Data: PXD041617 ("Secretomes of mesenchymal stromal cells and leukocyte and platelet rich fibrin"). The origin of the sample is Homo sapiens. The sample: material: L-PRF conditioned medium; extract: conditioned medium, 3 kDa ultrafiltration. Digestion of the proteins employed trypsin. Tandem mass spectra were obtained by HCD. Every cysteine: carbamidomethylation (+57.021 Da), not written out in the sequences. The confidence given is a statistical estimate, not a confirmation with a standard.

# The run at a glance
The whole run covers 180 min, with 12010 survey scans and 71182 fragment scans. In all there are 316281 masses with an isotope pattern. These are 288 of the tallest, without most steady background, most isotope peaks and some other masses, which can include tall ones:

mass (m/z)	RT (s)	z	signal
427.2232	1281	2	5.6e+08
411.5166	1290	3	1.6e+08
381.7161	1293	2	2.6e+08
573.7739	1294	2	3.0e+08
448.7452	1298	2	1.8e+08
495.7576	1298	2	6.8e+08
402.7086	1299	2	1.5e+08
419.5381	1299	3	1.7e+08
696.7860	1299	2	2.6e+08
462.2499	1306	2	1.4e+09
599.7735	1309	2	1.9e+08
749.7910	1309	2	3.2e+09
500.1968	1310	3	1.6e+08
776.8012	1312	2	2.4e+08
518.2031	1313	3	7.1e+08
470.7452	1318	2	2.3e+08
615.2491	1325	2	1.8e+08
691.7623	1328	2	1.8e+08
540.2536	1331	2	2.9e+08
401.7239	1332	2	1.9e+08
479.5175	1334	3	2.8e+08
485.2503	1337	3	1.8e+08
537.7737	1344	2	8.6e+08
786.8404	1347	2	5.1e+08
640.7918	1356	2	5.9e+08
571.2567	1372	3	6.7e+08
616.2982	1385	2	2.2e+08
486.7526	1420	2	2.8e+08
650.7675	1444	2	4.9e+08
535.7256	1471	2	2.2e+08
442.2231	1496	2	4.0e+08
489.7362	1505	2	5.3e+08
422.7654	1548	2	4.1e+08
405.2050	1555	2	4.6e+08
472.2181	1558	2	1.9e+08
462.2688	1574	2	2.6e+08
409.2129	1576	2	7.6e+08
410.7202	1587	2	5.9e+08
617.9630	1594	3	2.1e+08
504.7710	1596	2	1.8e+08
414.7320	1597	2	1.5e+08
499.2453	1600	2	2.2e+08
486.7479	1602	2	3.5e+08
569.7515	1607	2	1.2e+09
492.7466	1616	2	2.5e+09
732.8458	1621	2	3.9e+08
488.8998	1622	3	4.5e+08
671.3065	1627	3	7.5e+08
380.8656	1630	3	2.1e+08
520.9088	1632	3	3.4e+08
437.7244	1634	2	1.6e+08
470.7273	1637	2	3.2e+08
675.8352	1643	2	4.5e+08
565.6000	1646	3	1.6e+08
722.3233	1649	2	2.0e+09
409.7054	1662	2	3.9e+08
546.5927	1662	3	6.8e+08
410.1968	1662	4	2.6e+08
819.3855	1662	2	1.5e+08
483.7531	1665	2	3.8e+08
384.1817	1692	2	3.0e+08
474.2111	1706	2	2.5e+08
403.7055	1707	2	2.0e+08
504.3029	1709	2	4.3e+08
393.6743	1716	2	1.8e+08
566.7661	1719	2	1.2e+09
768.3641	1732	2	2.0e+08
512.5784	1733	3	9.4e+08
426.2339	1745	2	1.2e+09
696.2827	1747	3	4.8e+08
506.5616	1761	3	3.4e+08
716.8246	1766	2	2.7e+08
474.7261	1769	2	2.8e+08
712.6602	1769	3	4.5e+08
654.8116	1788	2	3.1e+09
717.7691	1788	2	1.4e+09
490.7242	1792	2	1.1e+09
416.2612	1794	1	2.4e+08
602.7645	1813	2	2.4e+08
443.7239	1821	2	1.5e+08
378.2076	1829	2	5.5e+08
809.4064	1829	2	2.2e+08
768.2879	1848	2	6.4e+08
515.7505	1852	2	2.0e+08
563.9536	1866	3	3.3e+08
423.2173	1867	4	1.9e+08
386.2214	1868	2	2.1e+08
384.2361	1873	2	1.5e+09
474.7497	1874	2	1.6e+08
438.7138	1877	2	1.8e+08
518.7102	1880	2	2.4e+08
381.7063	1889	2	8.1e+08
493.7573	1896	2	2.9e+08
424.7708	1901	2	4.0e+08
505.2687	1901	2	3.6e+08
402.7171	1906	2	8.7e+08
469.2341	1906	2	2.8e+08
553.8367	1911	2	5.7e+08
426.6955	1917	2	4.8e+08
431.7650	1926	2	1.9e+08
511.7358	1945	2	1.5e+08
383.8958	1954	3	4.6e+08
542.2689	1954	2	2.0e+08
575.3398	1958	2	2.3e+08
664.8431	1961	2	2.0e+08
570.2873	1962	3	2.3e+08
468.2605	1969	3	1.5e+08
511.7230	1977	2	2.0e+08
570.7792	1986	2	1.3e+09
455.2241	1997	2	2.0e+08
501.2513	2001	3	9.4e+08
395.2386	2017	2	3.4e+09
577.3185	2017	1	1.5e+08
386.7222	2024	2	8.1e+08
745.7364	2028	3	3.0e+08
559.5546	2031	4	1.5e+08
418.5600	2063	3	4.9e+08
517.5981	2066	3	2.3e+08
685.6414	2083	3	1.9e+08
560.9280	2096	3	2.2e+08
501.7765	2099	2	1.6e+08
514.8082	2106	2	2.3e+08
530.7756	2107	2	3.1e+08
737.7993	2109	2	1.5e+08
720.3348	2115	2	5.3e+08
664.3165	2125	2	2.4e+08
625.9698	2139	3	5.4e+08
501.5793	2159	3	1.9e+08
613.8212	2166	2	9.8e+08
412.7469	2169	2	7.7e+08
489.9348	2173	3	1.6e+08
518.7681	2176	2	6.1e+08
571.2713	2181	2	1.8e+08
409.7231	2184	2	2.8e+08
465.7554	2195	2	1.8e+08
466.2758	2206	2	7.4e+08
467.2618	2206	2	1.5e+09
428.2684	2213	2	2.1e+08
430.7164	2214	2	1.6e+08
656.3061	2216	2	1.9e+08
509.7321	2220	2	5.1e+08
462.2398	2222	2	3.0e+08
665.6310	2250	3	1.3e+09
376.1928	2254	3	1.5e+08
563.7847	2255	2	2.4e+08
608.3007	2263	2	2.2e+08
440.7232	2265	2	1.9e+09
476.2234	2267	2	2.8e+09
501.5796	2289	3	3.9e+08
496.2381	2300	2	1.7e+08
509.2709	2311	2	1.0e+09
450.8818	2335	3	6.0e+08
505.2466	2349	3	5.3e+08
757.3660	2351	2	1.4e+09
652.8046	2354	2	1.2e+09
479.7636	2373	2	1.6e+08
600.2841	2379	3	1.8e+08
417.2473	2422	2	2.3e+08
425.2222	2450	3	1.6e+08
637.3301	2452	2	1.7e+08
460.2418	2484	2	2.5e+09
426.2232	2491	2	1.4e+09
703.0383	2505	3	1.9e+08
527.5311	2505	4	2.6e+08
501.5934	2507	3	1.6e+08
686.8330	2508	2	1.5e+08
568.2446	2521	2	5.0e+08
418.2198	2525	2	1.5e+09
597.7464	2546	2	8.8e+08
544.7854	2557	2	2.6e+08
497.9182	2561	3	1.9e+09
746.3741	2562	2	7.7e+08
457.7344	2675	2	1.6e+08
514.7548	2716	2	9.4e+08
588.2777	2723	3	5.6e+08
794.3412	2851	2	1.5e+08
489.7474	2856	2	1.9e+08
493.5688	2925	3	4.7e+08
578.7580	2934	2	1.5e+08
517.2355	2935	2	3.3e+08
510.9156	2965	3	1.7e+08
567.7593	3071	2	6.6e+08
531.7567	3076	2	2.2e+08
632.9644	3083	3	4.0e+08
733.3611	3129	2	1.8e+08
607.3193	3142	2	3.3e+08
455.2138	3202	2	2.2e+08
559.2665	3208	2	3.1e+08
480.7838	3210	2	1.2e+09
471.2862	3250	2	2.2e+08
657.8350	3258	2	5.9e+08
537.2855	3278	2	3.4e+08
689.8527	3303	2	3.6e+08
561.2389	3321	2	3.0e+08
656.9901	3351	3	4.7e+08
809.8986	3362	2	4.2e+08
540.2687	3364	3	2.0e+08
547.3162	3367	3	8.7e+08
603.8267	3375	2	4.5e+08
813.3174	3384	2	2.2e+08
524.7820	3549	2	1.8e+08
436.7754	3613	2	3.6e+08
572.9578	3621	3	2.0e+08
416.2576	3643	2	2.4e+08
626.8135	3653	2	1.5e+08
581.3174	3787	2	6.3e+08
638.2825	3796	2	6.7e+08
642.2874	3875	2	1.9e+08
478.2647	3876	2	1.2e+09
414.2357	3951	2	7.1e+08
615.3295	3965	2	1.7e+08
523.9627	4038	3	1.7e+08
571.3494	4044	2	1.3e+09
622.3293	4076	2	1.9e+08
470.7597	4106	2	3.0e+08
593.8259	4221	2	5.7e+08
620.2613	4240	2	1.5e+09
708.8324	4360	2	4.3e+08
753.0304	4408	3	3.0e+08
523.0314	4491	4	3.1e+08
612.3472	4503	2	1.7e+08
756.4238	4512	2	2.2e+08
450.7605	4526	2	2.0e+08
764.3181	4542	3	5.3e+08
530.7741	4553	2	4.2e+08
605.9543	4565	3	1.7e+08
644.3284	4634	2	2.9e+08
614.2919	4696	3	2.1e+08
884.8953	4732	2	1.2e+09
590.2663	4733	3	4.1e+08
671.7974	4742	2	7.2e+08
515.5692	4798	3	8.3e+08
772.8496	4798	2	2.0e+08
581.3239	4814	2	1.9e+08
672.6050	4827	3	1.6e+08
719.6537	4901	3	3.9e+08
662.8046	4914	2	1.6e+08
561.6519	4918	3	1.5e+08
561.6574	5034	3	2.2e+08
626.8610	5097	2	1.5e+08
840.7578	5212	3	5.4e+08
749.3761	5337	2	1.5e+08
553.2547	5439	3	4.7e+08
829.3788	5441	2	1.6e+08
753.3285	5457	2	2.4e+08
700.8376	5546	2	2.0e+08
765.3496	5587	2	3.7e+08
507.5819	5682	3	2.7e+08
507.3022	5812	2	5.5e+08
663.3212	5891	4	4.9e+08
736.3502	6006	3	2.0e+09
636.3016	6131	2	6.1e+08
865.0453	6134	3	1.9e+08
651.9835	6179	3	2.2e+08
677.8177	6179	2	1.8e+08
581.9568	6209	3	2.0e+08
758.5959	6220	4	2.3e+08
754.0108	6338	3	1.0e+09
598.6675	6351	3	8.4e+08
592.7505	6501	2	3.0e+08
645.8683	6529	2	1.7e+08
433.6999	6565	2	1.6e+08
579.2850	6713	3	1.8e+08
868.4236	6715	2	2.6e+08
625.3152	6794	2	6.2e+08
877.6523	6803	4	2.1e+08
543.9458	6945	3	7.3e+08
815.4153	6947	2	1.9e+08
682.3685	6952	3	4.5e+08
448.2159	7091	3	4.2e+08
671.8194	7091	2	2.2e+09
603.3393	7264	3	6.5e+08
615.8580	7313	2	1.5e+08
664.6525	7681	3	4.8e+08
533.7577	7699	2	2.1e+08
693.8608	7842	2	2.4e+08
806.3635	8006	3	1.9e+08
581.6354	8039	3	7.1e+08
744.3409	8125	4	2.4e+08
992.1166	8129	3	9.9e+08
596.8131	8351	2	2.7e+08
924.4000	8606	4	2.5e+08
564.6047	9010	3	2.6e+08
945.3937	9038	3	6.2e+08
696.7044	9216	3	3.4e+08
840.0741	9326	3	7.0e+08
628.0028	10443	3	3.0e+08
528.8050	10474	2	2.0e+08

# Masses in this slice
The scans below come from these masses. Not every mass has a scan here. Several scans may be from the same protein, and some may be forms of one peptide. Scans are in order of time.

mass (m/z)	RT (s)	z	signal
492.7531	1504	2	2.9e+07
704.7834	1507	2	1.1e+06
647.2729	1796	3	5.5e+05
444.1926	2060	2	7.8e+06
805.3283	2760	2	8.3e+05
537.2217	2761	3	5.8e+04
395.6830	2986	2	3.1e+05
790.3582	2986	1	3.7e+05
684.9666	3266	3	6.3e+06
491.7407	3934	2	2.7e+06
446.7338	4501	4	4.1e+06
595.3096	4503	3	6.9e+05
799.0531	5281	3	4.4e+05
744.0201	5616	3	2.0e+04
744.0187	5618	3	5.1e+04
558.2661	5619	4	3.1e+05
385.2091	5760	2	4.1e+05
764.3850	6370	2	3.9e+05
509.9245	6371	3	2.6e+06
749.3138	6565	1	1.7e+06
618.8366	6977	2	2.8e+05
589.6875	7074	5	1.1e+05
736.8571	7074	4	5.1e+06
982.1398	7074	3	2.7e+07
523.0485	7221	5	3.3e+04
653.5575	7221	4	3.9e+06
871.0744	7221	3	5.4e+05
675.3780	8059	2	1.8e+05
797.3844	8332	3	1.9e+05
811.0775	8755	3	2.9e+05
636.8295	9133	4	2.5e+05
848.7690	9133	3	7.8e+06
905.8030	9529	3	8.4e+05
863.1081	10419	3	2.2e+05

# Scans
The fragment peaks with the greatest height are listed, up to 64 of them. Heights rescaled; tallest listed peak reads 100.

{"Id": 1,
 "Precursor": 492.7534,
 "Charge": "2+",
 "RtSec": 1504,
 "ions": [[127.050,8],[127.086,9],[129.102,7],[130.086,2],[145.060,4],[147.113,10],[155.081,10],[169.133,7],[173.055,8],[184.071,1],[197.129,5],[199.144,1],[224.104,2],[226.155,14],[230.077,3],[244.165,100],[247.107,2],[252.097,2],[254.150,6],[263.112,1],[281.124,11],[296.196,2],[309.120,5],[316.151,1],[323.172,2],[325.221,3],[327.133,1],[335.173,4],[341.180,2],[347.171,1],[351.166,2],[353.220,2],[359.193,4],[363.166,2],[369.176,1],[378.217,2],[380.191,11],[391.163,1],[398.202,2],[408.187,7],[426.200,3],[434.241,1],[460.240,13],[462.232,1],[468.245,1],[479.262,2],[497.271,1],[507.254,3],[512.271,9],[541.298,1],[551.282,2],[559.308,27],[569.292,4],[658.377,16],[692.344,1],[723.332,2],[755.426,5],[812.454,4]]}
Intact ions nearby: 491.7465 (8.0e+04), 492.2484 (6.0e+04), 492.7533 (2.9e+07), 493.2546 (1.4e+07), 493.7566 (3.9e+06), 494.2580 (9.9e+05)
Likeliest peptide: GDGPVVTDPK
Reliability: 0.99
Protein: Rho GDP-dissociation inhibitor 2 (ARHGDIB, P52566)
Peak annotations:
ion	m/z
y1	147.113
y2	244.165
y3	359.193
y4	460.240
y5	559.308
y6	658.377
y7	755.426
y7++	378.217
y8	812.454
b2	173.055
b3	230.077
b4	327.133
b5	426.200
y1-H2O	129.102
y1-NH3	130.086
y2-H2O	226.155
y3-H2O	341.180
y5-H2O	541.298
b4-H2O	309.120
b5-H2O	408.187
b6-H2O	507.254
b8-H2O	723.332
a2	145.060
a5	398.202
int. GP-CO	127.086
int. GP	155.081
int. PV-CO	169.133
int. PV	197.129
int. VV	199.144
int. GPV	254.150
int. PVV	296.196
int. VTD	316.151
int. GPVV	353.220
int. DGPV	369.176
int. PVVTD	512.271

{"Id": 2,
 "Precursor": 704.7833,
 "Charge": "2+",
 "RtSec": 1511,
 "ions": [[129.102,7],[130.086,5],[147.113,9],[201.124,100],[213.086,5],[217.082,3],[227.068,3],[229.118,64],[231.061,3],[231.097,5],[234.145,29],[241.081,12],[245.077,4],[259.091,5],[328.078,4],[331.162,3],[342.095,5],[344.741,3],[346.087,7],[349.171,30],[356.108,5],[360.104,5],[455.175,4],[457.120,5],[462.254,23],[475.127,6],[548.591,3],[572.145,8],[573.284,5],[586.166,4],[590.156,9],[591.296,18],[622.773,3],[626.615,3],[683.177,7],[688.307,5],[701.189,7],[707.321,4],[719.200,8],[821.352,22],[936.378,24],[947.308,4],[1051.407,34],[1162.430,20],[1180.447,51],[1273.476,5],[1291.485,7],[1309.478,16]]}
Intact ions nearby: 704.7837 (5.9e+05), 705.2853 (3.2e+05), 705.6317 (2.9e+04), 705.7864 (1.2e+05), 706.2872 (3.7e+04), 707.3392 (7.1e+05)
Likeliest peptide: VEEDDDDELDSK
Reliability: 0.99
Protein: Rho GDP-dissociation inhibitor 2 (ARHGDIB, P52566)
Peak annotations:
ion	m/z
y1	147.113
y2	234.145
y3	349.171
y4	462.254
y5	591.296
y7	821.352
y8	936.378
y9	1051.407
y10	1180.447
y11	1309.478
b2	229.118
b8	947.308
y1-H2O	129.102
y1-NH3	130.086
y3-H2O	331.162
y5-H2O	573.284
y6-H2O	688.307
y10-H2O	1162.430
y11-H2O	1291.485
b4-H2O	455.175
a2	201.124
int. ED-CO	217.082
int. ED-H2O	227.068
int. DD	231.061
int. EE-CO	231.097
int. EE-H2O	241.081
int. ED	245.077
int. EE	259.091
int. EDD-H2O	342.095
int. DDD	346.087
int. EDD	360.104
int. EDDD	475.127

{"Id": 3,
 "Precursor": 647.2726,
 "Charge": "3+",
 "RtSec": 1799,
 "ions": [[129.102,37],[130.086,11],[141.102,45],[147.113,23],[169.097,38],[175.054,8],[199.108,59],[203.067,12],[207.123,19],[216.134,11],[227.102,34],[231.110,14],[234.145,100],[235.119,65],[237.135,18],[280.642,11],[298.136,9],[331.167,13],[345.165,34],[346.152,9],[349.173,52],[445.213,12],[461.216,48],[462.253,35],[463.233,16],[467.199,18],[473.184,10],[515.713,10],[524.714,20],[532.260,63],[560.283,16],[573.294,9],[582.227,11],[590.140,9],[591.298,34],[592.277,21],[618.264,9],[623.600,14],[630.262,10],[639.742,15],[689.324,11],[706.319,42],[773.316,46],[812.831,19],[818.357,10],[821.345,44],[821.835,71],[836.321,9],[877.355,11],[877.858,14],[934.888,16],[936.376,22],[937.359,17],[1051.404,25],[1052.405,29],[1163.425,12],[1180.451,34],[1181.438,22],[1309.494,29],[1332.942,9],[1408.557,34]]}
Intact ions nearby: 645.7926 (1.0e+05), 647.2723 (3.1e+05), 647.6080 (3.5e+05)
Against scan 2, this peptide measures about 531.24 Da heavier. The peaks in common include scan 2's y3, y4, y5, y7, y8, y9, y10 and y11.
Likeliest peptide: APEPHVEEDDDDELDSK
Reliability: 0.99
Protein: Rho GDP-dissociation inhibitor 2 (ARHGDIB, P52566)
Peak annotations:
ion	m/z
y1	147.113
y2	234.145
y3	349.173
y4	462.253
y5	591.298
y6	706.319
y7	821.345
y8	936.376
y9	1051.404
y10	1180.451
y11	1309.494
y12	1408.557
y13++	773.316
y14++	821.835
y16++	934.888
b2	169.097
b3	298.136
b5	532.260
b8++	445.213
y1-H2O	129.102
y1-NH3	130.086
y2-H2O	216.134
y3-H2O	331.167
y5-H2O	573.294
y10-NH3	1163.425
y14-H2O++	812.831
y15-H2O++	877.355
y15-NH3++	877.858
a2	141.102
int. PE-CO	199.108
int. DS	203.067
int. PH-CO	207.123
int. PE	227.102
int. PH	235.119
int. HV	237.135
int. PEPH	461.216
int. EPHV	463.233
int. VEED	473.184
int. PEPHV	560.283
int. PHVEE	592.277
int. PEPHVE	689.324
y9 iso1	1052.405

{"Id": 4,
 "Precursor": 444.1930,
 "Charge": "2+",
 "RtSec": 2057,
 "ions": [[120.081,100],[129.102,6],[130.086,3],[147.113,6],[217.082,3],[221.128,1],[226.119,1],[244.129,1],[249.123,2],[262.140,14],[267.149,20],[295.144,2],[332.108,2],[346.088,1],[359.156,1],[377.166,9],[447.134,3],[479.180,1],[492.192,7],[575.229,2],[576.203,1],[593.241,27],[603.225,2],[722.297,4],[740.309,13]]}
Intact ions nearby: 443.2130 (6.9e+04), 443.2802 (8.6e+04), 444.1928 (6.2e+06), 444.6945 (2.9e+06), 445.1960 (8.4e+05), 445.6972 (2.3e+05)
Likeliest peptide: FFTDDDK
Reliability: 0.99
Protein: Rho GDP-dissociation inhibitor 2 (ARHGDIB, P52566)
Peak annotations:
ion	m/z
y1	147.113
y2	262.140
y3	377.166
y4	492.192
y5	593.241
y6	740.309
b2	295.144
y1-H2O	129.102
y1-NH3	130.086
y2-H2O	244.129
y3-H2O	359.156
y5-H2O	575.229
y6-H2O	722.297
a2	267.149
int. TD	217.082
int. FT-CO	221.128
int. FT	249.123
int. TDD	332.108
int. DDD	346.088
int. TDDD	447.134
int. FTDD	479.180
imm(F)	120.081

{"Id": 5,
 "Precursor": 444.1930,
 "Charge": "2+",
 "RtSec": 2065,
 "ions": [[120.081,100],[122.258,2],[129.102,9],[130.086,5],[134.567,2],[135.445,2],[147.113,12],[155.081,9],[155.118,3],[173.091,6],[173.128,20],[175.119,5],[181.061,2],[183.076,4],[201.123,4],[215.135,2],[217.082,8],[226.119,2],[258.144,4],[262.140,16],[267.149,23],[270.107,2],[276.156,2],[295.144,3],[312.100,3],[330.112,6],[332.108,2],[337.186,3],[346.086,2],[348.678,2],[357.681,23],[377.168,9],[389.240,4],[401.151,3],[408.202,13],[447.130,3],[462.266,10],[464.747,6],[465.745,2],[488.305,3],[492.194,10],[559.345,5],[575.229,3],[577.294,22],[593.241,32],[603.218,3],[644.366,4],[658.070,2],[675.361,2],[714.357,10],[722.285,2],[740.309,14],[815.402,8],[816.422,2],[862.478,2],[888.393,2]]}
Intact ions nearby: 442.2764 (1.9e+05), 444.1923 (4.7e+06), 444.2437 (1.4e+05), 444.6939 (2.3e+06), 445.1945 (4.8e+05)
Same precursor as scan 4 and at about the same time. The peaks in common include that scan's b2, y1, y2, y3, y4, y5 and y6.
Likeliest peptide: FFTDDDK
Reliability: 0.99
Protein: Rho GDP-dissociation inhibitor 2 (ARHGDIB, P52566)
Peak annotations:
ion	m/z
y1	147.113
y2	262.140
y3	377.168
y4	492.194
y5	593.241
y6	740.309
b2	295.144
y1-H2O	129.102
y1-NH3	130.086
y5-H2O	575.229
a2	267.149
int. TD	217.082
int. TDD	332.108
int. DDD	346.086
imm(F)	120.081

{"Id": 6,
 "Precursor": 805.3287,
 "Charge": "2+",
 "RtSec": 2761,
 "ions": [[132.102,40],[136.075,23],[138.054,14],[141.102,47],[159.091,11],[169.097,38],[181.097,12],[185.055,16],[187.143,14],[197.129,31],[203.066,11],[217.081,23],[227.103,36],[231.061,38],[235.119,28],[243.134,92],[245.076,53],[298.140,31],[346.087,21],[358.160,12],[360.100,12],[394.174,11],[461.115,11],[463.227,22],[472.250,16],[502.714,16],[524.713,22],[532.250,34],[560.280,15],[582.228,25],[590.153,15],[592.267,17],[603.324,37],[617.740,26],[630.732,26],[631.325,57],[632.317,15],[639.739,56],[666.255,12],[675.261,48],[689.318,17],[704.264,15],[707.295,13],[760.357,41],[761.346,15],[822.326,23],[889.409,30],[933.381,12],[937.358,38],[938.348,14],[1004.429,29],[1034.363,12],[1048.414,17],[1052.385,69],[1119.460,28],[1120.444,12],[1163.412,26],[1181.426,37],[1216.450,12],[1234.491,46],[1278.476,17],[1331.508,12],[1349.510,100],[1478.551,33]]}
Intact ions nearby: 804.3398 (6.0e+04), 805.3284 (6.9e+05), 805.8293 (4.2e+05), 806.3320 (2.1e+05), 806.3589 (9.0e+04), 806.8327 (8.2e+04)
Relative to scan 3, this peptide measures about 330.15 Da lighter. The peaks in common include scan 3's b2, b3 and b5. Moved by the same mass: that scan's y4 to 132.102 (y1 here).
Likeliest peptide: APEPHVEEDDDDEL
Reliability: 0.99
Protein: Rho GDP-dissociation inhibitor 2 (ARHGDIB, P52566)
Peak annotations:
ion	m/z
y1	132.102
b2	169.097
b3	298.140
b5	532.250
b6	631.325
b7	760.357
b8	889.409
b9	1004.429
b9++	502.714
b10	1119.460
b11	1234.491
b11++	617.740
b12	1349.510
b12++	675.261
b13	1478.551
y2-H2O	243.134
y3-H2O	358.160
b12-H2O	1331.508
b12-H2O++	666.255
a2	141.102
a6	603.324
int. DD-CO	203.066
int. ED-CO	217.081
int. PE	227.103
int. DD	231.061
int. PH	235.119
int. ED	245.076
int. DDD	346.087
int. EDD	360.100
int. DDDD	461.115
int. EPHV	463.227
int. PEPHV	560.280
int. PHVEE	592.267
int. PHVEED	707.295

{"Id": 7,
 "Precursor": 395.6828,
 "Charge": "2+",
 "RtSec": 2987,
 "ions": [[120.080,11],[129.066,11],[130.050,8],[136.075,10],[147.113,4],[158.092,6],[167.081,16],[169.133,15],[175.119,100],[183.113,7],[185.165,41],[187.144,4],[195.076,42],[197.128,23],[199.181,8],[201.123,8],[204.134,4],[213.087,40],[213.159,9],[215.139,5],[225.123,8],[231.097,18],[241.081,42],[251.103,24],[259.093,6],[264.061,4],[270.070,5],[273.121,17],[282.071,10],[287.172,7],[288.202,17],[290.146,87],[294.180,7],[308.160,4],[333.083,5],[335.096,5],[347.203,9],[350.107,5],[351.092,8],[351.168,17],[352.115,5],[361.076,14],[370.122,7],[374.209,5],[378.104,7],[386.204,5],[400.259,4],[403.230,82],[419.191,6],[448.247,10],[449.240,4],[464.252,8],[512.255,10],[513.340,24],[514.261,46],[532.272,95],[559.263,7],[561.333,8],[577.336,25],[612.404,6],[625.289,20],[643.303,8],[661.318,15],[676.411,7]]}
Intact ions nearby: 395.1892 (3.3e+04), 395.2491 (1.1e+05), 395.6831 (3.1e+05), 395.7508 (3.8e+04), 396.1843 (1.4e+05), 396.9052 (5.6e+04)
Likeliest peptide: EEEQAGK
Reliability: 0.98
Protein: RWD domain-containing protein 1 (RWDD1, Q9H446) (or a close relative)
Peak annotations:
ion	m/z
y1	147.113
y2	204.134
y4	403.230
y5	532.272
y6	661.318
b2	259.093
y4-NH3	386.204
y5-H2O	514.261
y6-H2O	643.303
b2-H2O	241.081
b3-H2O	370.122
a2	231.097

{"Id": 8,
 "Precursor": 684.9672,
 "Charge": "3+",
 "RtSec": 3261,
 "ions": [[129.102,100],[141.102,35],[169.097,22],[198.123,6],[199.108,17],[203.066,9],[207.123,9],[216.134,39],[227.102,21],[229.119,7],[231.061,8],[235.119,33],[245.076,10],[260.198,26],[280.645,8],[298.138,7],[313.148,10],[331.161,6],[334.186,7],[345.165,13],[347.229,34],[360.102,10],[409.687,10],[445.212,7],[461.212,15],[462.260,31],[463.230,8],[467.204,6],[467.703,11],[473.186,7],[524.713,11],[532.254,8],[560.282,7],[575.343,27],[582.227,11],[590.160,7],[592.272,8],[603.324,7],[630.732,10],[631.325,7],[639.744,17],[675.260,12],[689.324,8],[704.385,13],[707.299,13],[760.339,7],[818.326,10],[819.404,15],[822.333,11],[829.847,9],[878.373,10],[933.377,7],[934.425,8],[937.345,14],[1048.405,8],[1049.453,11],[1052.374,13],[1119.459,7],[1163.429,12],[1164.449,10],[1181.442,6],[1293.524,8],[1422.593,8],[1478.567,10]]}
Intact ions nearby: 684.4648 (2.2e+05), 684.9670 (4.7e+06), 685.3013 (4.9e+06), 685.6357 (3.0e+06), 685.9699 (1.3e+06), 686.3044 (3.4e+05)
Against scan 3, this peptide measures about 113.08 Da heavier. The peaks in common include that scan's b2, b3, b5 and b8++. Shifted by that mass: scan 3's y1 to 260.198 (y2 here), y2 to 347.229 (y3 here), y3 to 462.260 (y4 here), y4 to 575.343 (y5 here), y5 to 704.385 (y6 here).
Likeliest peptide: APEPHVEEDDDDELDSKL
Reliability: 0.99
Protein: Rho GDP-dissociation inhibitor 2 (ARHGDIB, P52566)
Peak annotations:
ion	m/z
y2	260.198
y3	347.229
y4	462.260
y5	575.343
y6	704.385
y7	819.404
y8	934.425
y9	1049.453
y11	1293.524
y12	1422.593
y14++	829.847
y15++	878.373
b2	169.097
b3	298.138
b5	532.254
b6	631.325
b8++	445.212
b10	1119.459
b12++	675.260
b13	1478.567
a2	141.102
a6	603.324
int. DSK-H2O	313.148
int. DSK	331.161
int. PHV	334.186
int. EDD	360.102
int. PEPH	461.212
int. EPHV	463.230
int. VEED	473.186
int. PEPHV	560.282
int. PHVEE	592.272
int. PEPHVE	689.324
int. PHVEED	707.299

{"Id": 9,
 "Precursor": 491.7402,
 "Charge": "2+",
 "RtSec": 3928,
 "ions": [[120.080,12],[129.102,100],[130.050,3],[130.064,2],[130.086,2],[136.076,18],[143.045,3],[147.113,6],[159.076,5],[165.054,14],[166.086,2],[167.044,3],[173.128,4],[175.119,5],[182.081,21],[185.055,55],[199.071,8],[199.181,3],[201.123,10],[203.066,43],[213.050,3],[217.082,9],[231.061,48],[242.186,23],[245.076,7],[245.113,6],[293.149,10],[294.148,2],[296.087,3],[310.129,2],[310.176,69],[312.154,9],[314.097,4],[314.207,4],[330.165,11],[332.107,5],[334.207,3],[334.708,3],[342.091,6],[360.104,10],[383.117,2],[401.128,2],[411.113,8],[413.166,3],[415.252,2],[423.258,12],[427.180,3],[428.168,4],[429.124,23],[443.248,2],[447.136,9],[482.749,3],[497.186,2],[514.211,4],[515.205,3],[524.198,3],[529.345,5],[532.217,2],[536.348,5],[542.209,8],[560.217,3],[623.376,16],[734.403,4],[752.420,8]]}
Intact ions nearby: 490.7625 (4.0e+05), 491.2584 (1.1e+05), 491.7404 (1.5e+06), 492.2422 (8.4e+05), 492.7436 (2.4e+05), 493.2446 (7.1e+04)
Likeliest peptide: DDESLIKY
Reliability: 0.99
Protein: Rho GDP-dissociation inhibitor 2 (ARHGDIB, P52566)
Peak annotations:
ion	m/z
y1	182.081
y2	310.176
y3	423.258
y4	536.348
y5	623.376
y6	752.420
b2	231.061
b3	360.104
b4	447.136
b5	560.217
y2-NH3	293.149
y6-H2O	734.403
b2-H2O	213.050
b3-H2O	342.091
b4-H2O	429.124
b5-H2O	542.209
a2	203.066
a3	332.107
int. SL-CO	173.128
int. ES-H2O	199.071
int. SL	201.123
int. ES	217.082
int. IK	242.186
int. DE	245.076
int. ESL-H2O	312.154
int. SLI	314.207
int. ESL	330.165
int. ESLI	443.248
imm(Y)	136.076

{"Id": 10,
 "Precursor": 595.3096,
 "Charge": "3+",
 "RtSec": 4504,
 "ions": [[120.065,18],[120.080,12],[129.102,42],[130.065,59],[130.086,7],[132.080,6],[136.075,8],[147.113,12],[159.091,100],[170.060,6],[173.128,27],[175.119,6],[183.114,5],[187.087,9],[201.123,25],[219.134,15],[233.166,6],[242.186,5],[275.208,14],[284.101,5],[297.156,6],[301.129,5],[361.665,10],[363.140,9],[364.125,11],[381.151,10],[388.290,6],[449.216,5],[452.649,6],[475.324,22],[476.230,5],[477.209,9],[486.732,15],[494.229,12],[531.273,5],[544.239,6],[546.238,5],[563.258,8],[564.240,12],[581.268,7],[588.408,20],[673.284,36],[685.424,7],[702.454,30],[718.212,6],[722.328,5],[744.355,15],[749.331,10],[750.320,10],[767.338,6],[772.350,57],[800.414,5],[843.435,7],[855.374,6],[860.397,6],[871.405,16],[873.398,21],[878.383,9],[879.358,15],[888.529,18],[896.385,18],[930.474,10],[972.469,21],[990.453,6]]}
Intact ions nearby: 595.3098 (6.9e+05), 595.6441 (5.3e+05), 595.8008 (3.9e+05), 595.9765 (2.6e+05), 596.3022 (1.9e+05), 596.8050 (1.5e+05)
Likeliest peptide: QDHLSWEWNLSIKK
Reliability: 0.99
Protein: Rho GDP-dissociation inhibitor 2 (ARHGDIB, P52566)
Peak annotations:
ion	m/z
y1	147.113
y2	275.208
y3	388.290
y4	475.324
y5	588.408
y6	702.454
y7	888.529
b3	381.151
b4	494.229
b5	581.268
b6	767.338
b7	896.385
y1-H2O	129.102
y1-NH3	130.086
y6-NH3	685.424
b3-H2O	363.140
b3-NH3	364.125
b4-H2O	476.230
b4-NH3	477.209
b5-H2O	563.258
b5-NH3	564.240
b6-H2O	749.331
b6-NH3	750.320
b7-H2O	878.383
b7-NH3	879.358
int. LS-CO	173.128
int. LS-H2O	183.114
int. LS	201.123
int. IK	242.186
int. WN	301.129
imm(W)	159.091

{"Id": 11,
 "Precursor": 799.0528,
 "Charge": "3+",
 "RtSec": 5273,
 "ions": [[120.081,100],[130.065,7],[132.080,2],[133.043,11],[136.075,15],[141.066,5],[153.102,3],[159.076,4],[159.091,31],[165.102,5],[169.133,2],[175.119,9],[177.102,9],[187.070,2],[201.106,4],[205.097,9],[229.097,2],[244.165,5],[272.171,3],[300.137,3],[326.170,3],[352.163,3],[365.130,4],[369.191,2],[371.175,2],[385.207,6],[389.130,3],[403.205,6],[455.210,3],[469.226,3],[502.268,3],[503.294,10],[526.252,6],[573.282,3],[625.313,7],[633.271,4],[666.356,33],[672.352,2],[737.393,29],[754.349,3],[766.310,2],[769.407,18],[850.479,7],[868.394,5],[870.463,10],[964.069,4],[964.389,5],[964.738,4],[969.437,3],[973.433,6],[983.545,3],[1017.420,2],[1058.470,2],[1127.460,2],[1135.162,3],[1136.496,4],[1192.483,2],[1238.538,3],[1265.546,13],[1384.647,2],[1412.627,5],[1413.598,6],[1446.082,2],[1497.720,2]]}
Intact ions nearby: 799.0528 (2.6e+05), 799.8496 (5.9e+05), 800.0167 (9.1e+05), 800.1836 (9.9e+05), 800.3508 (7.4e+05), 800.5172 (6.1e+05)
Likeliest peptide: GSYGPRPEEYEFLTPVEEAPK
Reliability: 0.90
Protein: Rho GDP-dissociation inhibitor 2 (ARHGDIB, P52566)
Peak annotations:
ion	m/z
y2	244.165
y5	573.282
y6	672.352
y7	769.407
y7++	385.207
y8	870.463
y9	983.545
b9	973.433
b10	1136.496
b11	1265.546
b11++	633.271
b12	1412.627
b13-H2O++	754.349
int. PVE	326.170
int. PVEE	455.210
int. PVEEA	526.252
imm(F)	120.081
imm(Y)	136.075

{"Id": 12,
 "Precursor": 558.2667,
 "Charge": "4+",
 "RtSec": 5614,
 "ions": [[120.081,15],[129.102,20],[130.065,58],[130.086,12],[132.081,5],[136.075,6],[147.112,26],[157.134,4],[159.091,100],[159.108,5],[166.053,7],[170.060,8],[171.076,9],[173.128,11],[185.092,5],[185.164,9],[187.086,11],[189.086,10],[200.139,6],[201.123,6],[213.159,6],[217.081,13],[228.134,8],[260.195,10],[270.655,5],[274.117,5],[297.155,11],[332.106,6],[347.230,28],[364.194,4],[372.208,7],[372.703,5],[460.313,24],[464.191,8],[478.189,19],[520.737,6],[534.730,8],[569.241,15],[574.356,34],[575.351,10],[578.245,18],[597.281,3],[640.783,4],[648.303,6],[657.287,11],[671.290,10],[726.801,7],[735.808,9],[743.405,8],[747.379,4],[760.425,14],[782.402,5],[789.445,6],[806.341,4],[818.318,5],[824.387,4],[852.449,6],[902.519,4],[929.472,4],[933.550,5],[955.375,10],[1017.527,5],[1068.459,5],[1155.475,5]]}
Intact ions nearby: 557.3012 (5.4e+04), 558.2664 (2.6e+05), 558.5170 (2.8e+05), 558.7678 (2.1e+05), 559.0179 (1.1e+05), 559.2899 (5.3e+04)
Likeliest peptide: TDDDKQDHLSWEWNLSIK
Reliability: 0.99
Protein: Rho GDP-dissociation inhibitor 2 (ARHGDIB, P52566)
Peak annotations:
ion	m/z
y1	147.112
y2	260.195
y3	347.230
y4	460.313
y5	574.356
y6	760.425
b2	217.081
b3	332.106
b7	818.318
b8	955.375
b8++	478.189
b9	1068.459
b9++	534.730
b10	1155.475
b10++	578.245
b11++	671.290
b12++	735.808
y1-H2O	129.102
y1-NH3	130.086
y6-NH3	743.405
y6-NH3++	372.208
b10-H2O++	569.241
b12-H2O++	726.801
a2	189.086
int. LS-CO	173.128
int. NL-CO	200.139
int. LS	201.123
int. NL	228.134
int. SW	274.117
imm(W)	159.091

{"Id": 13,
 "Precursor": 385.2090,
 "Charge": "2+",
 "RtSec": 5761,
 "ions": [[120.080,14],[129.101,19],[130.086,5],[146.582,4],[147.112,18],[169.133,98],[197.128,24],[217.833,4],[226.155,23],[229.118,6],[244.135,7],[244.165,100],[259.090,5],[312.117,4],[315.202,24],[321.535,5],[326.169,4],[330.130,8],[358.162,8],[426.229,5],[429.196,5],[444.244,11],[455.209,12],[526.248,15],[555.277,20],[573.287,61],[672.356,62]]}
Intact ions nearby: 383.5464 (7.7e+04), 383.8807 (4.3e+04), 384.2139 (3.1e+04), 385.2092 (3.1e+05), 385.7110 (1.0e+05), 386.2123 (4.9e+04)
Compared with scan 11, the neutral mass is about 1625.73 Da lighter. Shared peaks include scan 11's y2, y5 and y6.
Likeliest peptide: PVEEAPK
Reliability: 0.99
Protein: Rho GDP-dissociation inhibitor 2 (ARHGDIB, P52566) (or a close relative)
Peak annotations:
ion	m/z
y1	147.112
y2	244.165
y3	315.202
y4	444.244
y5	573.287
y6	672.356
b2	197.128
b3	326.169
b4	455.209
b5	526.248
y1-H2O	129.101
y1-NH3	130.086
y2-H2O	226.155
y4-H2O	426.229
y5-H2O	555.277
a2	169.133
int. VE	229.118
int. EE	259.090
int. EEA-H2O	312.117
int. EEA	330.130
int. VEE	358.162
int. VEEA	429.196

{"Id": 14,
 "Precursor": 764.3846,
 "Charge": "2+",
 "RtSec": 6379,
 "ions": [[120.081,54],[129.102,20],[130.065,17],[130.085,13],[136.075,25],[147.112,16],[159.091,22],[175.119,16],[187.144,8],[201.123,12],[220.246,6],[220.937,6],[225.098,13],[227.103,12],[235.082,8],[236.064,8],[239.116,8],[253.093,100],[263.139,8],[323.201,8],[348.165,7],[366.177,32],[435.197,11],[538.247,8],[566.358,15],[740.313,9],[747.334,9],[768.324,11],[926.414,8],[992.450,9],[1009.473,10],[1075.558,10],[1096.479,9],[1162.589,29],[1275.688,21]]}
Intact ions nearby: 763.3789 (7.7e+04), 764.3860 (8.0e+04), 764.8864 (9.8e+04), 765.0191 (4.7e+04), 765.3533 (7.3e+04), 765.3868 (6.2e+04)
Against scan 12, the neutral mass is about 702.28 Da lighter. Shared peaks include scan 12's y1. Shifted by that mass: that scan's b8 to 253.093 (b2 here), b9 to 366.177 (b3 here).
Likeliest peptide: DHLSWEWNLSIK
Reliability: 0.90
Protein: Rho GDP-dissociation inhibitor 2 (ARHGDIB, P52566)
Peak annotations:
ion	m/z
y1	147.112
y8	1075.558
y9	1162.589
b2	253.093
b3	366.177
b6	768.324
y1-H2O	129.102
y1-NH3	130.085
b2-H2O	235.082
b3-H2O	348.165
b4-H2O	435.197
a2	225.098
int. LS	201.123
imm(W)	159.091

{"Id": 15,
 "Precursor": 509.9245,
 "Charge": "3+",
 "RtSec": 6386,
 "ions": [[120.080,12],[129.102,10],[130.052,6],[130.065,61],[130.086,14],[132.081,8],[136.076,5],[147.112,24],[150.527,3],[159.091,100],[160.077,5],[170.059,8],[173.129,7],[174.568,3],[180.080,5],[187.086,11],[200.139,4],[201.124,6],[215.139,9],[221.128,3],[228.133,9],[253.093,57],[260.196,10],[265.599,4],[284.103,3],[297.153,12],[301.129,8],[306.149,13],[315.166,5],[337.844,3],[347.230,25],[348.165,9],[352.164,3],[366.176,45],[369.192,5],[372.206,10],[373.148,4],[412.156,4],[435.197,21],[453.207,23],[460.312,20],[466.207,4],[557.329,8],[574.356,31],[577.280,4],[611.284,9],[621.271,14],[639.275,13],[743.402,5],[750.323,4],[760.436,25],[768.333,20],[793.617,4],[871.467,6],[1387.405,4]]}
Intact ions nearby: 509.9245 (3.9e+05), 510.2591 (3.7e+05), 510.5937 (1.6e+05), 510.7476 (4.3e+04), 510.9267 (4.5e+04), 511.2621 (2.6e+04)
Same neutral mass as scan 14, in a different charge state and at about the same time. Shared peaks include scan 14's b2, b3, b6 and y1.
Likeliest peptide: DHLSWEWNLSIK
Reliability: 0.99
Protein: Rho GDP-dissociation inhibitor 2 (ARHGDIB, P52566)
Peak annotations:
ion	m/z
y1	147.112
y2	260.196
y3	347.230
y4	460.312
y5	574.356
y6	760.436
b2	253.093
b3	366.176
b4	453.207
b6	768.333
y1-H2O	129.102
y1-NH3	130.086
y5-NH3	557.329
y6-NH3	743.402
y6-NH3++	372.206
y7-H2O	871.467
b3-H2O	348.165
b4-H2O	435.197
b5-H2O	621.271
b6-H2O	750.323
int. LS-CO	173.129
int. NL-CO	200.139
int. LS	201.124
int. NL	228.133
int. NLS-H2O	297.153
int. WN	301.129
int. NLS	315.166
imm(W)	159.091

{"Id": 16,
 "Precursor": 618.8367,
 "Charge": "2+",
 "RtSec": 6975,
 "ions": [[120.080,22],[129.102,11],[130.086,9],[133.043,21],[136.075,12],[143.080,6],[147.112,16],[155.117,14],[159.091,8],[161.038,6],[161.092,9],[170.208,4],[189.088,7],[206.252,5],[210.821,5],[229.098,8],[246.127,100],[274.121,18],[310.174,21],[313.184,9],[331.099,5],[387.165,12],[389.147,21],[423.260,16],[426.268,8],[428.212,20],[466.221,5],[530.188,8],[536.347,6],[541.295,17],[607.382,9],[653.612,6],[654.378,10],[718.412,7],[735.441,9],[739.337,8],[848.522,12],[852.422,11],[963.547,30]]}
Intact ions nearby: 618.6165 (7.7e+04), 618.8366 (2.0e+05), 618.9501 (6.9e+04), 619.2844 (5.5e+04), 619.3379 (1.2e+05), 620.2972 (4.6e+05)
Likeliest peptide: CLDLQALLYK
Reliability: 0.99
Protein: Platelet factor 4 variant (PF4V1, P10720)
Peak annotations:
ion	m/z
y1	147.112
y2	310.174
y3	423.260
y4	536.347
y5	607.382
y6	735.441
y7	848.522
y8	963.547
b2	274.121
b3	389.147
y1-H2O	129.102
y1-NH3	130.086
y6-NH3	718.412
a1	133.043
a2	246.127
int. LQA	313.184
int. LQAL	426.268
int. DLQA	428.212
imm(Y)	136.075

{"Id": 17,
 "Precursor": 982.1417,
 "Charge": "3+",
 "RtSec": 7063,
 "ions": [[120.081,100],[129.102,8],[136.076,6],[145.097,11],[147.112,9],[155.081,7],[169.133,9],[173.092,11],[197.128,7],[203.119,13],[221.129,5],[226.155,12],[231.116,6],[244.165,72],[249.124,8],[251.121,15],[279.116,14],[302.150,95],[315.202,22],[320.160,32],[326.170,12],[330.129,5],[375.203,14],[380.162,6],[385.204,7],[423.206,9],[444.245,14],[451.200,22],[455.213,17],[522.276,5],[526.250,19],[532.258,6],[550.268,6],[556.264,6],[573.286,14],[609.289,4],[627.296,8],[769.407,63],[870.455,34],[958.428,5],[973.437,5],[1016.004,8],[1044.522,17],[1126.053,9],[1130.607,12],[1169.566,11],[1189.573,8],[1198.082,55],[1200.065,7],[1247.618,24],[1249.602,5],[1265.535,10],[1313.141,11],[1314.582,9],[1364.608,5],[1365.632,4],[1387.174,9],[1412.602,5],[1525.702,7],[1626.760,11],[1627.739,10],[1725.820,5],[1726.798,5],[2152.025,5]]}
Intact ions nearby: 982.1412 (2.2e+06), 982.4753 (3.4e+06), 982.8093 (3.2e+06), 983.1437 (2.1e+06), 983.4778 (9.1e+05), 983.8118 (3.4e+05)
Against scan 11, this peptide measures about 549.27 Da heavier. Recurring here: scan 11's y2, y5, y7, y7++ and y8.
Likeliest peptide: ATFMVGSYGPRPEEYEFLTPVEEAPK
Reliability: 0.99
Protein: Rho GDP-dissociation inhibitor 2 (ARHGDIB, P52566)
Peak annotations:
ion	m/z
y1	147.112
y2	244.165
y3	315.202
y4	444.245
y5	573.286
y7	769.407
y7++	385.204
y8	870.455
y10	1130.607
y17++	1016.004
y18++	1044.522
y19++	1126.053
y20++	1169.566
y21++	1198.082
y22++	1247.618
b2	173.092
b3	320.160
b4	451.200
b5	550.268
y1-H2O	129.102
y2-H2O	226.155
y5-NH3	556.264
b2-H2O	155.081
b3-H2O	302.150
b5-H2O	532.258
a2	145.097
a4	423.206
a5	522.276
int. PV-CO	169.133
int. PV	197.128
int. MV-CO	203.119
int. TF-CO	221.129
int. MV	231.116
int. TF	249.124
int. FM-CO	251.121
int. FM	279.116
int. PVE	326.170
int. EEA	330.129
int. TFM	380.162
int. PVEE	455.213
int. PVEEA	526.250
imm(F)	120.081
imm(Y)	136.076

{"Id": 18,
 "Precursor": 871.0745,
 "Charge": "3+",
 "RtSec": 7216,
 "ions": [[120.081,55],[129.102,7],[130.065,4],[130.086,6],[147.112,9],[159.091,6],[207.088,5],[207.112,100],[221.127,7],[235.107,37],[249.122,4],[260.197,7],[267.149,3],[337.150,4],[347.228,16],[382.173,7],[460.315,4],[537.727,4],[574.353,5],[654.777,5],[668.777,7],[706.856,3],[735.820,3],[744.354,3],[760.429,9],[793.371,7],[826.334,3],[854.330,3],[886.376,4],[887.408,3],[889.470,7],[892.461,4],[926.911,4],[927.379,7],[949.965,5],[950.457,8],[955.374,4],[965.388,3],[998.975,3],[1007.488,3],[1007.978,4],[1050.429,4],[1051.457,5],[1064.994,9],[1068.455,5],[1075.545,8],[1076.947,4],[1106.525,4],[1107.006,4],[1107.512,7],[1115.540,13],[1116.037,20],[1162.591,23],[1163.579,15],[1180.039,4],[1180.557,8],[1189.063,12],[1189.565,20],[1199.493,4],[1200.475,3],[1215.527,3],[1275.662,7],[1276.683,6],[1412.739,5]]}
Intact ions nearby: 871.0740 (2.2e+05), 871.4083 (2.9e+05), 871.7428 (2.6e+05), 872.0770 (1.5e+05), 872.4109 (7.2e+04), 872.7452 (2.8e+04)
Relative to scan 12, the neutral mass is about 381.16 Da heavier. The peaks in common include scan 12's y1, y2, y3, y4, y5 and y6. Shifted by that mass, divided by the ion's charge: that scan's b7 to 1199.493 (b10 here), b8++ to 668.777 (b11++ here).
Likeliest peptide: SFFTDDDKQDHLSWEWNLSIK
Reliability: 0.99
Protein: Rho GDP-dissociation inhibitor 2 (ARHGDIB, P52566)
Peak annotations:
ion	m/z
y1	147.112
y2	260.197
y3	347.228
y4	460.315
y5	574.353
y6	760.429
y7	889.470
y8	1075.545
y9	1162.591
y10	1275.662
y11	1412.739
y11++	706.856
y14++	892.461
y15++	949.965
y16++	1007.488
y17++	1064.994
y18++	1115.540
y19++	1189.063
b2	235.107
b3	382.173
b10	1199.493
b11++	668.777
y1-H2O	129.102
y1-NH3	130.086
y16-NH3++	998.975
y18-H2O++	1106.525
y18-NH3++	1107.006
y19-H2O++	1180.039
y19-NH3++	1180.557
a2	207.112
int. FT-CO	221.127
int. FT	249.122
imm(F)	120.081
imm(W)	159.091
y18-NH3++ iso1	1107.512
y18++ iso1	1116.037
y19++ iso1	1189.565

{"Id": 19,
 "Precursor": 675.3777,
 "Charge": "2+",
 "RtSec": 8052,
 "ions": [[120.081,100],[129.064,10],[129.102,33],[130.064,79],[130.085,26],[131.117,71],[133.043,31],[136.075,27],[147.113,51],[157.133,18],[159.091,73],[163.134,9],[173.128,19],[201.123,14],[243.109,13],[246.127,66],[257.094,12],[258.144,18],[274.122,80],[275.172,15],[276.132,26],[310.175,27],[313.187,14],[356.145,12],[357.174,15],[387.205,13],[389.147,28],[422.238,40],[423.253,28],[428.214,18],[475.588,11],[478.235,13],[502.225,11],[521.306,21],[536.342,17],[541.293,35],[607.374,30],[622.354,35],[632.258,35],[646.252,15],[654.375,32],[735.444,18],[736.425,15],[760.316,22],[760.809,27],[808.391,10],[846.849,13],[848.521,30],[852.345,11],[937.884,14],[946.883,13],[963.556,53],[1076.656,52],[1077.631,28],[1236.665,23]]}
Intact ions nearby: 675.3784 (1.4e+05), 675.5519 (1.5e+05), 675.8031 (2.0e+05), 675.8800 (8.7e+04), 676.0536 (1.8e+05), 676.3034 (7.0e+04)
Against scan 16, this peptide measures about 113.08 Da heavier. The peaks in common include that scan's y1, y2, y3, y4, y5, y6, y7 and y8. Shifted by that mass: that scan's b2 to 387.205 (b3 here), b3 to 502.225 (b4 here).
Likeliest peptide: ICLDLQALLYK
Reliability: 0.99
Protein: Platelet factor 4 variant (PF4V1, P10720)
Peak annotations:
ion	m/z
y1	147.113
y2	310.175
y3	423.253
y4	536.342
y5	607.374
y6	735.444
y7	848.521
y8	963.556
y10	1236.665
b2	274.122
b3	387.205
b4	502.225
y1-H2O	129.102
y1-NH3	130.085
a2	246.127
int. LQA	313.187
int. DLQ	357.174
int. CLD	389.147
int. DLQA	428.214
imm(C(cam))	133.043
imm(Y)	136.075

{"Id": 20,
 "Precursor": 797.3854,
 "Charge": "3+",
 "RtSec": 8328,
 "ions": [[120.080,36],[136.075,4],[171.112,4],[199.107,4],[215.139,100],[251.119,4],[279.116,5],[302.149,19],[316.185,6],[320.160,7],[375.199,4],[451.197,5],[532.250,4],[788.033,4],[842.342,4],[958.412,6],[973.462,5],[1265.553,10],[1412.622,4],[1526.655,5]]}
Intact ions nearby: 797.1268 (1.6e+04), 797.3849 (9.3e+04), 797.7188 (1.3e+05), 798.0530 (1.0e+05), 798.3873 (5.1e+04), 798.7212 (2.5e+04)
Against scan 17, the neutral mass is about 554.27 Da lighter. Shared peaks include scan 17's b3 and b4. Moved by the same mass: scan 17's y7 to 215.139 (y2 here), y8 to 316.185 (y3 here).
Likeliest peptide: ATFMVGSYGPRPEEYEFLTPV
Reliability: 0.60
Not ruled out: anything else (prob. 0.40)
Protein: Rho GDP-dissociation inhibitor 2 (ARHGDIB, P52566), if the peptide is right
Peak annotations:
ion	m/z
y2	215.139
y3	316.185
b3	320.160
b4	451.197
b3-H2O	302.149
b5-H2O	532.250
int. TP-CO	171.112
int. TP	199.107
int. FM-CO	251.119
int. FM	279.116
imm(F)	120.080
imm(Y)	136.075

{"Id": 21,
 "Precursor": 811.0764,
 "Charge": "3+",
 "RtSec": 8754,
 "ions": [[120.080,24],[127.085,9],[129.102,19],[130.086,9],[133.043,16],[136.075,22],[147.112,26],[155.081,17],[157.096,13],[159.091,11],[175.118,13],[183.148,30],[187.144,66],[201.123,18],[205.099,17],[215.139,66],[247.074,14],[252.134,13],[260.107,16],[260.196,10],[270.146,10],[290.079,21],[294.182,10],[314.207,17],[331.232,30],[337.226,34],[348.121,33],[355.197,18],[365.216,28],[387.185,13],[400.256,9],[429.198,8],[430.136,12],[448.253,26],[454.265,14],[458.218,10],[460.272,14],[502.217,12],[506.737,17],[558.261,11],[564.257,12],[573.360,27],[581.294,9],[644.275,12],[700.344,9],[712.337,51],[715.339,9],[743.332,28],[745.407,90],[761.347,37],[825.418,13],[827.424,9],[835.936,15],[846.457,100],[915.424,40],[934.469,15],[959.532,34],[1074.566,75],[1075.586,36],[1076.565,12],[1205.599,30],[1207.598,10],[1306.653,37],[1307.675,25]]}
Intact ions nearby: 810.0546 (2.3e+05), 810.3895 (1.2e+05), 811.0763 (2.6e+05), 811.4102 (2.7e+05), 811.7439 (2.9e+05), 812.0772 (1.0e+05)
Likeliest peptide: TLVCESAPGPITMDLTGDLEALK
Reliability: 0.99
Protein: Rho GDP-dissociation inhibitor 2 (ARHGDIB, P52566)
Peak annotations:
ion	m/z
y1	147.112
y2	260.196
y3	331.232
y4	460.272
y5	573.360
y7	745.407
y8	846.457
y9	959.532
y10	1074.566
y11	1205.599
y12	1306.653
y16++	835.936
b2	215.139
b3	314.207
b7	761.347
b9	915.424
y1-H2O	129.102
y1-NH3	130.086
y16-NH3++	827.424
b7-H2O	743.332
a2	187.144
int. PG-CO	127.085
int. PG	155.081
int. MD	247.074
int. PGP	252.134
int. VC	260.107
int. CE	290.079
int. TMD	348.121
int. PGPI	365.216
int. DLTG	387.185
int. DLEA	429.198
int. PITMD	558.261
imm(C(cam))	133.043

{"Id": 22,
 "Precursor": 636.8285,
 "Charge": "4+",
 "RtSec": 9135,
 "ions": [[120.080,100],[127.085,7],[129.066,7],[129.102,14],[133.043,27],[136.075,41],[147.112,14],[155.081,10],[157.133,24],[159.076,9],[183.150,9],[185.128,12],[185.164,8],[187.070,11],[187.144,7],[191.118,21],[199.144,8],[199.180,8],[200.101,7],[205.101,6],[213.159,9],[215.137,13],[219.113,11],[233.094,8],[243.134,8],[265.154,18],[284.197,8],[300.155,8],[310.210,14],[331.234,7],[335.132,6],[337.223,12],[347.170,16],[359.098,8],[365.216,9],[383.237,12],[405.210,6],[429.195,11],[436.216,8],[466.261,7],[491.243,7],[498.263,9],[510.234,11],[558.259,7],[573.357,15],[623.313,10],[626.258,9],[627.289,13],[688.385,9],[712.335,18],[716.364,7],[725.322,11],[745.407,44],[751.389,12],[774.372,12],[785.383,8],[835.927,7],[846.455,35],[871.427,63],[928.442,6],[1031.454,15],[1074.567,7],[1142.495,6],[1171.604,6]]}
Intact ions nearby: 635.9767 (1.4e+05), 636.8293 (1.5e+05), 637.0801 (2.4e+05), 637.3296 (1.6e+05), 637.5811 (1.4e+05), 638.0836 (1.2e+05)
Compared with scan 21, this peptide measures about 113.08 Da heavier. The peaks in common include scan 21's y1, y3, y5, y7, y8, y10 and y16++.
Likeliest peptide: LTLVCESAPGPITMDLTGDLEALK
Reliability: 0.90
Protein: Rho GDP-dissociation inhibitor 2 (ARHGDIB, P52566)
Peak annotations:
ion	m/z
y1	147.112
y3	331.234
y5	573.357
y6	688.385
y7	745.407
y8	846.455
y10	1074.567
y16++	835.927
b2	215.137
b6	716.364
y1-H2O	129.102
b3-H2O	310.210
b7-H2O	785.383
a2	187.144
int. PGPI	365.216
int. DLEA	429.195
int. PITMD	558.259
imm(C(cam))	133.043

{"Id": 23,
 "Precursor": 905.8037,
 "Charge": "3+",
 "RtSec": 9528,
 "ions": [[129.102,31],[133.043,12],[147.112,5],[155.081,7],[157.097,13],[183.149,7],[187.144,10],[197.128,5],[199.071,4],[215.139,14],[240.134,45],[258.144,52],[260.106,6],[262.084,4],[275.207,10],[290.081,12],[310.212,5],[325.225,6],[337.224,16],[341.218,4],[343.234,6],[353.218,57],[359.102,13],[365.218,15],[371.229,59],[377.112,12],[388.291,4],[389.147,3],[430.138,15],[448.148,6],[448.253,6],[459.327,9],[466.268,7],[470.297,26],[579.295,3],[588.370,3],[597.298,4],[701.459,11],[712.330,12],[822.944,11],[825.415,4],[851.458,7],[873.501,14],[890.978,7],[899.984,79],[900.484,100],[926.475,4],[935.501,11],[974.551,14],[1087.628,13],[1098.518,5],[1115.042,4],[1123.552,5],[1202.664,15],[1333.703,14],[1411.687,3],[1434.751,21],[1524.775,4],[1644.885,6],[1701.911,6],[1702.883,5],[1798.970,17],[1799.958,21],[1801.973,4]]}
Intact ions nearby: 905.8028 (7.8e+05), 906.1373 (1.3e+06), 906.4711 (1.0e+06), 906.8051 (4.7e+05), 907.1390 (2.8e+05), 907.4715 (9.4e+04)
Likeliest peptide: (carb)-LTLVCESAPGPITMDLTGDLEALKK
Reliability: 0.90
Protein: Rho GDP-dissociation inhibitor 2 (ARHGDIB, P52566)
Peak annotations:
ion	m/z
y1	147.112
y2	275.207
y3	388.291
y4	459.327
y5	588.370
y6	701.459
y8	873.501
y9	974.551
y10	1087.628
y11	1202.664
y12	1333.703
y13	1434.751
y15	1644.885
y15++	822.944
y16	1701.911
y16++	851.458
y17	1798.970
y17++	899.984
y18++	935.501
y21++	1123.552
b1	157.097
b2	258.144
b3	371.229
b4	470.297
y17-H2O++	890.978
y21-NH3++	1115.042
b2-H2O	240.134
b3-H2O	353.218
a1	129.102
a3	343.234
int. PG	155.081
int. TL-CO	187.144
int. TL-H2O	197.128
int. TL	215.139
int. VC	260.106
int. CE-CO	262.084
int. CE	290.081
int. CES-H2O	359.102
int. PGPI	365.218
int. CES	377.112
int. VCE	389.147
int. CESA	448.148
int. PGPIT	466.268
imm(C(cam))	133.043
y17++ iso1	900.484
y17 iso1	1799.958

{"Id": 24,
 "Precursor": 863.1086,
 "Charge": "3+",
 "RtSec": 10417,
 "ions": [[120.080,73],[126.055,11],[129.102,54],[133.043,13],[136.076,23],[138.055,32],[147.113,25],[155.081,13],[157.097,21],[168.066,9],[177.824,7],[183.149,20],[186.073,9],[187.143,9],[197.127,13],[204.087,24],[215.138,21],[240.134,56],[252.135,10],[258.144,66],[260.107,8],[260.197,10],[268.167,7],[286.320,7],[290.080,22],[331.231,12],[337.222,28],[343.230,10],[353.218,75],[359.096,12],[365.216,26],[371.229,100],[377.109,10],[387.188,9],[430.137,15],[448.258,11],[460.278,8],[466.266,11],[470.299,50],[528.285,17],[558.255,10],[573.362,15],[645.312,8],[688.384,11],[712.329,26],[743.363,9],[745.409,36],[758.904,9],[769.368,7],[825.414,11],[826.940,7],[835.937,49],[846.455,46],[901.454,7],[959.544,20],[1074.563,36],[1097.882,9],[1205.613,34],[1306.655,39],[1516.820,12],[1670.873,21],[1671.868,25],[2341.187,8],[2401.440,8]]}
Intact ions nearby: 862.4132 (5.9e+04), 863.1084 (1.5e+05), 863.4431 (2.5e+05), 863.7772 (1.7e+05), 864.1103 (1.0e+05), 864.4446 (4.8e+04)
Compared with scan 22, the neutral mass is about 43.02 Da heavier. Shared peaks include scan 22's y1, y3, y5, y6, y7, y8, y10 and y16++.
Likeliest peptide: (carb)-LTLVCESAPGPITMDLTGDLEALK
Reliability: 0.90
Protein: Rho GDP-dissociation inhibitor 2 (ARHGDIB, P52566)
Peak annotations:
ion	m/z
y1	147.113
y2	260.197
y3	331.231
y4	460.278
y5	573.362
y6	688.384
y7	745.409
y8	846.455
y9	959.544
y10	1074.563
y11	1205.613
y12	1306.655
y14++	758.904
y16	1670.873
y16++	835.937
b1	157.097
b2	258.144
b3	371.229
b4	470.299
y12-NH3++	645.312
y16-H2O++	826.940
b2-H2O	240.134
b3-H2O	353.218
a1	129.102
a3	343.230
int. PG	155.081
int. TL-CO	187.143
int. TL-H2O	197.127
int. TL	215.138
int. PGP	252.135
int. VC	260.107
int. GPI	268.167
int. CE	290.080
int. PGPI	365.216
int. DLTG	387.188
int. PGPIT	466.266
int. PITMD	558.255
imm(C(cam))	133.043
y16 iso1	1671.868

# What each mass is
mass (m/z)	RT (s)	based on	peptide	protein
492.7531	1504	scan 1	GDGPVVTDPK	ARHGDIB
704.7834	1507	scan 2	VEEDDDDELDSK	ARHGDIB
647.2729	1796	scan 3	APEPHVEEDDDDELDSK	ARHGDIB
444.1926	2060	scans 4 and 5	FFTDDDK	ARHGDIB
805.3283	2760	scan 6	APEPHVEEDDDDEL	ARHGDIB
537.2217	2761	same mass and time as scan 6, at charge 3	APEPHVEEDDDDEL	ARHGDIB
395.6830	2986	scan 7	EEEQAGK	RWDD1 (or a close relative)
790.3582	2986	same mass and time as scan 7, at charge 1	EEEQAGK	RWDD1 (or a close relative)
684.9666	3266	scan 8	APEPHVEEDDDDELDSKL	ARHGDIB
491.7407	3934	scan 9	DDESLIKY	ARHGDIB
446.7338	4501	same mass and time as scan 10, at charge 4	QDHLSWEWNLSIKK	ARHGDIB
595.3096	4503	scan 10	QDHLSWEWNLSIKK	ARHGDIB
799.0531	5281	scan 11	GSYGPRPEEYEFLTPVEEAPK	ARHGDIB
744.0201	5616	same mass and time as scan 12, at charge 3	TDDDKQDHLSWEWNLSIK	ARHGDIB
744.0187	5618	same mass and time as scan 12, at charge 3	TDDDKQDHLSWEWNLSIK	ARHGDIB
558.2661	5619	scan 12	TDDDKQDHLSWEWNLSIK	ARHGDIB
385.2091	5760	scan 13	PVEEAPK	ARHGDIB (or a close relative)
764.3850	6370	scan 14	DHLSWEWNLSIK	ARHGDIB
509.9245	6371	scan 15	DHLSWEWNLSIK	ARHGDIB
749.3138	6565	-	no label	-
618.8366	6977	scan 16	CLDLQALLYK	PF4V1
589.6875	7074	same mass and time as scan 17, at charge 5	ATFMVGSYGPRPEEYEFLTPVEEAPK	ARHGDIB
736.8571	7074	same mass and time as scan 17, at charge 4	ATFMVGSYGPRPEEYEFLTPVEEAPK	ARHGDIB
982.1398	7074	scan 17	ATFMVGSYGPRPEEYEFLTPVEEAPK	ARHGDIB
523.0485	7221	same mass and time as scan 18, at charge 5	SFFTDDDKQDHLSWEWNLSIK	ARHGDIB
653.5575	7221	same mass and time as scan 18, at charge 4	SFFTDDDKQDHLSWEWNLSIK	ARHGDIB
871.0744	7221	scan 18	SFFTDDDKQDHLSWEWNLSIK	ARHGDIB
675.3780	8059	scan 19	ICLDLQALLYK	PF4V1
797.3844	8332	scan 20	ATFMVGSYGPRPEEYEFLTPV (uncertain)	ARHGDIB, if the peptide is right
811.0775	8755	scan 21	TLVCESAPGPITMDLTGDLEALK	ARHGDIB
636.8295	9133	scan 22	LTLVCESAPGPITMDLTGDLEALK	ARHGDIB
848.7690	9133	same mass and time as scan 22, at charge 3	LTLVCESAPGPITMDLTGDLEALK	ARHGDIB
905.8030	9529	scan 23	(carb)-LTLVCESAPGPITMDLTGDLEALKK	ARHGDIB
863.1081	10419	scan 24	(carb)-LTLVCESAPGPITMDLTGDLEALK	ARHGDIB

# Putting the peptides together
- Scans 1, 2, 3, 4, 5, 6, 8, 9, 10, 11, 12, 13, 14, 15, 17, 18, 21, 22, 23 and 24: 17 peptides of Rho GDP-dissociation inhibitor 2 (ARHGDIB, P52566). These scans cover residues 5-22, 41-48, 54-63, 72-96, 139-164 and 176-197 of its 201 residues. 1 of the peptides could also come from a close relative. Scan 20 may belong here too.
- Scans 16 and 19: 2 peptides of Platelet factor 4 variant (PF4V1, P10720). These scans cover residues 85-95 of its 104 residues.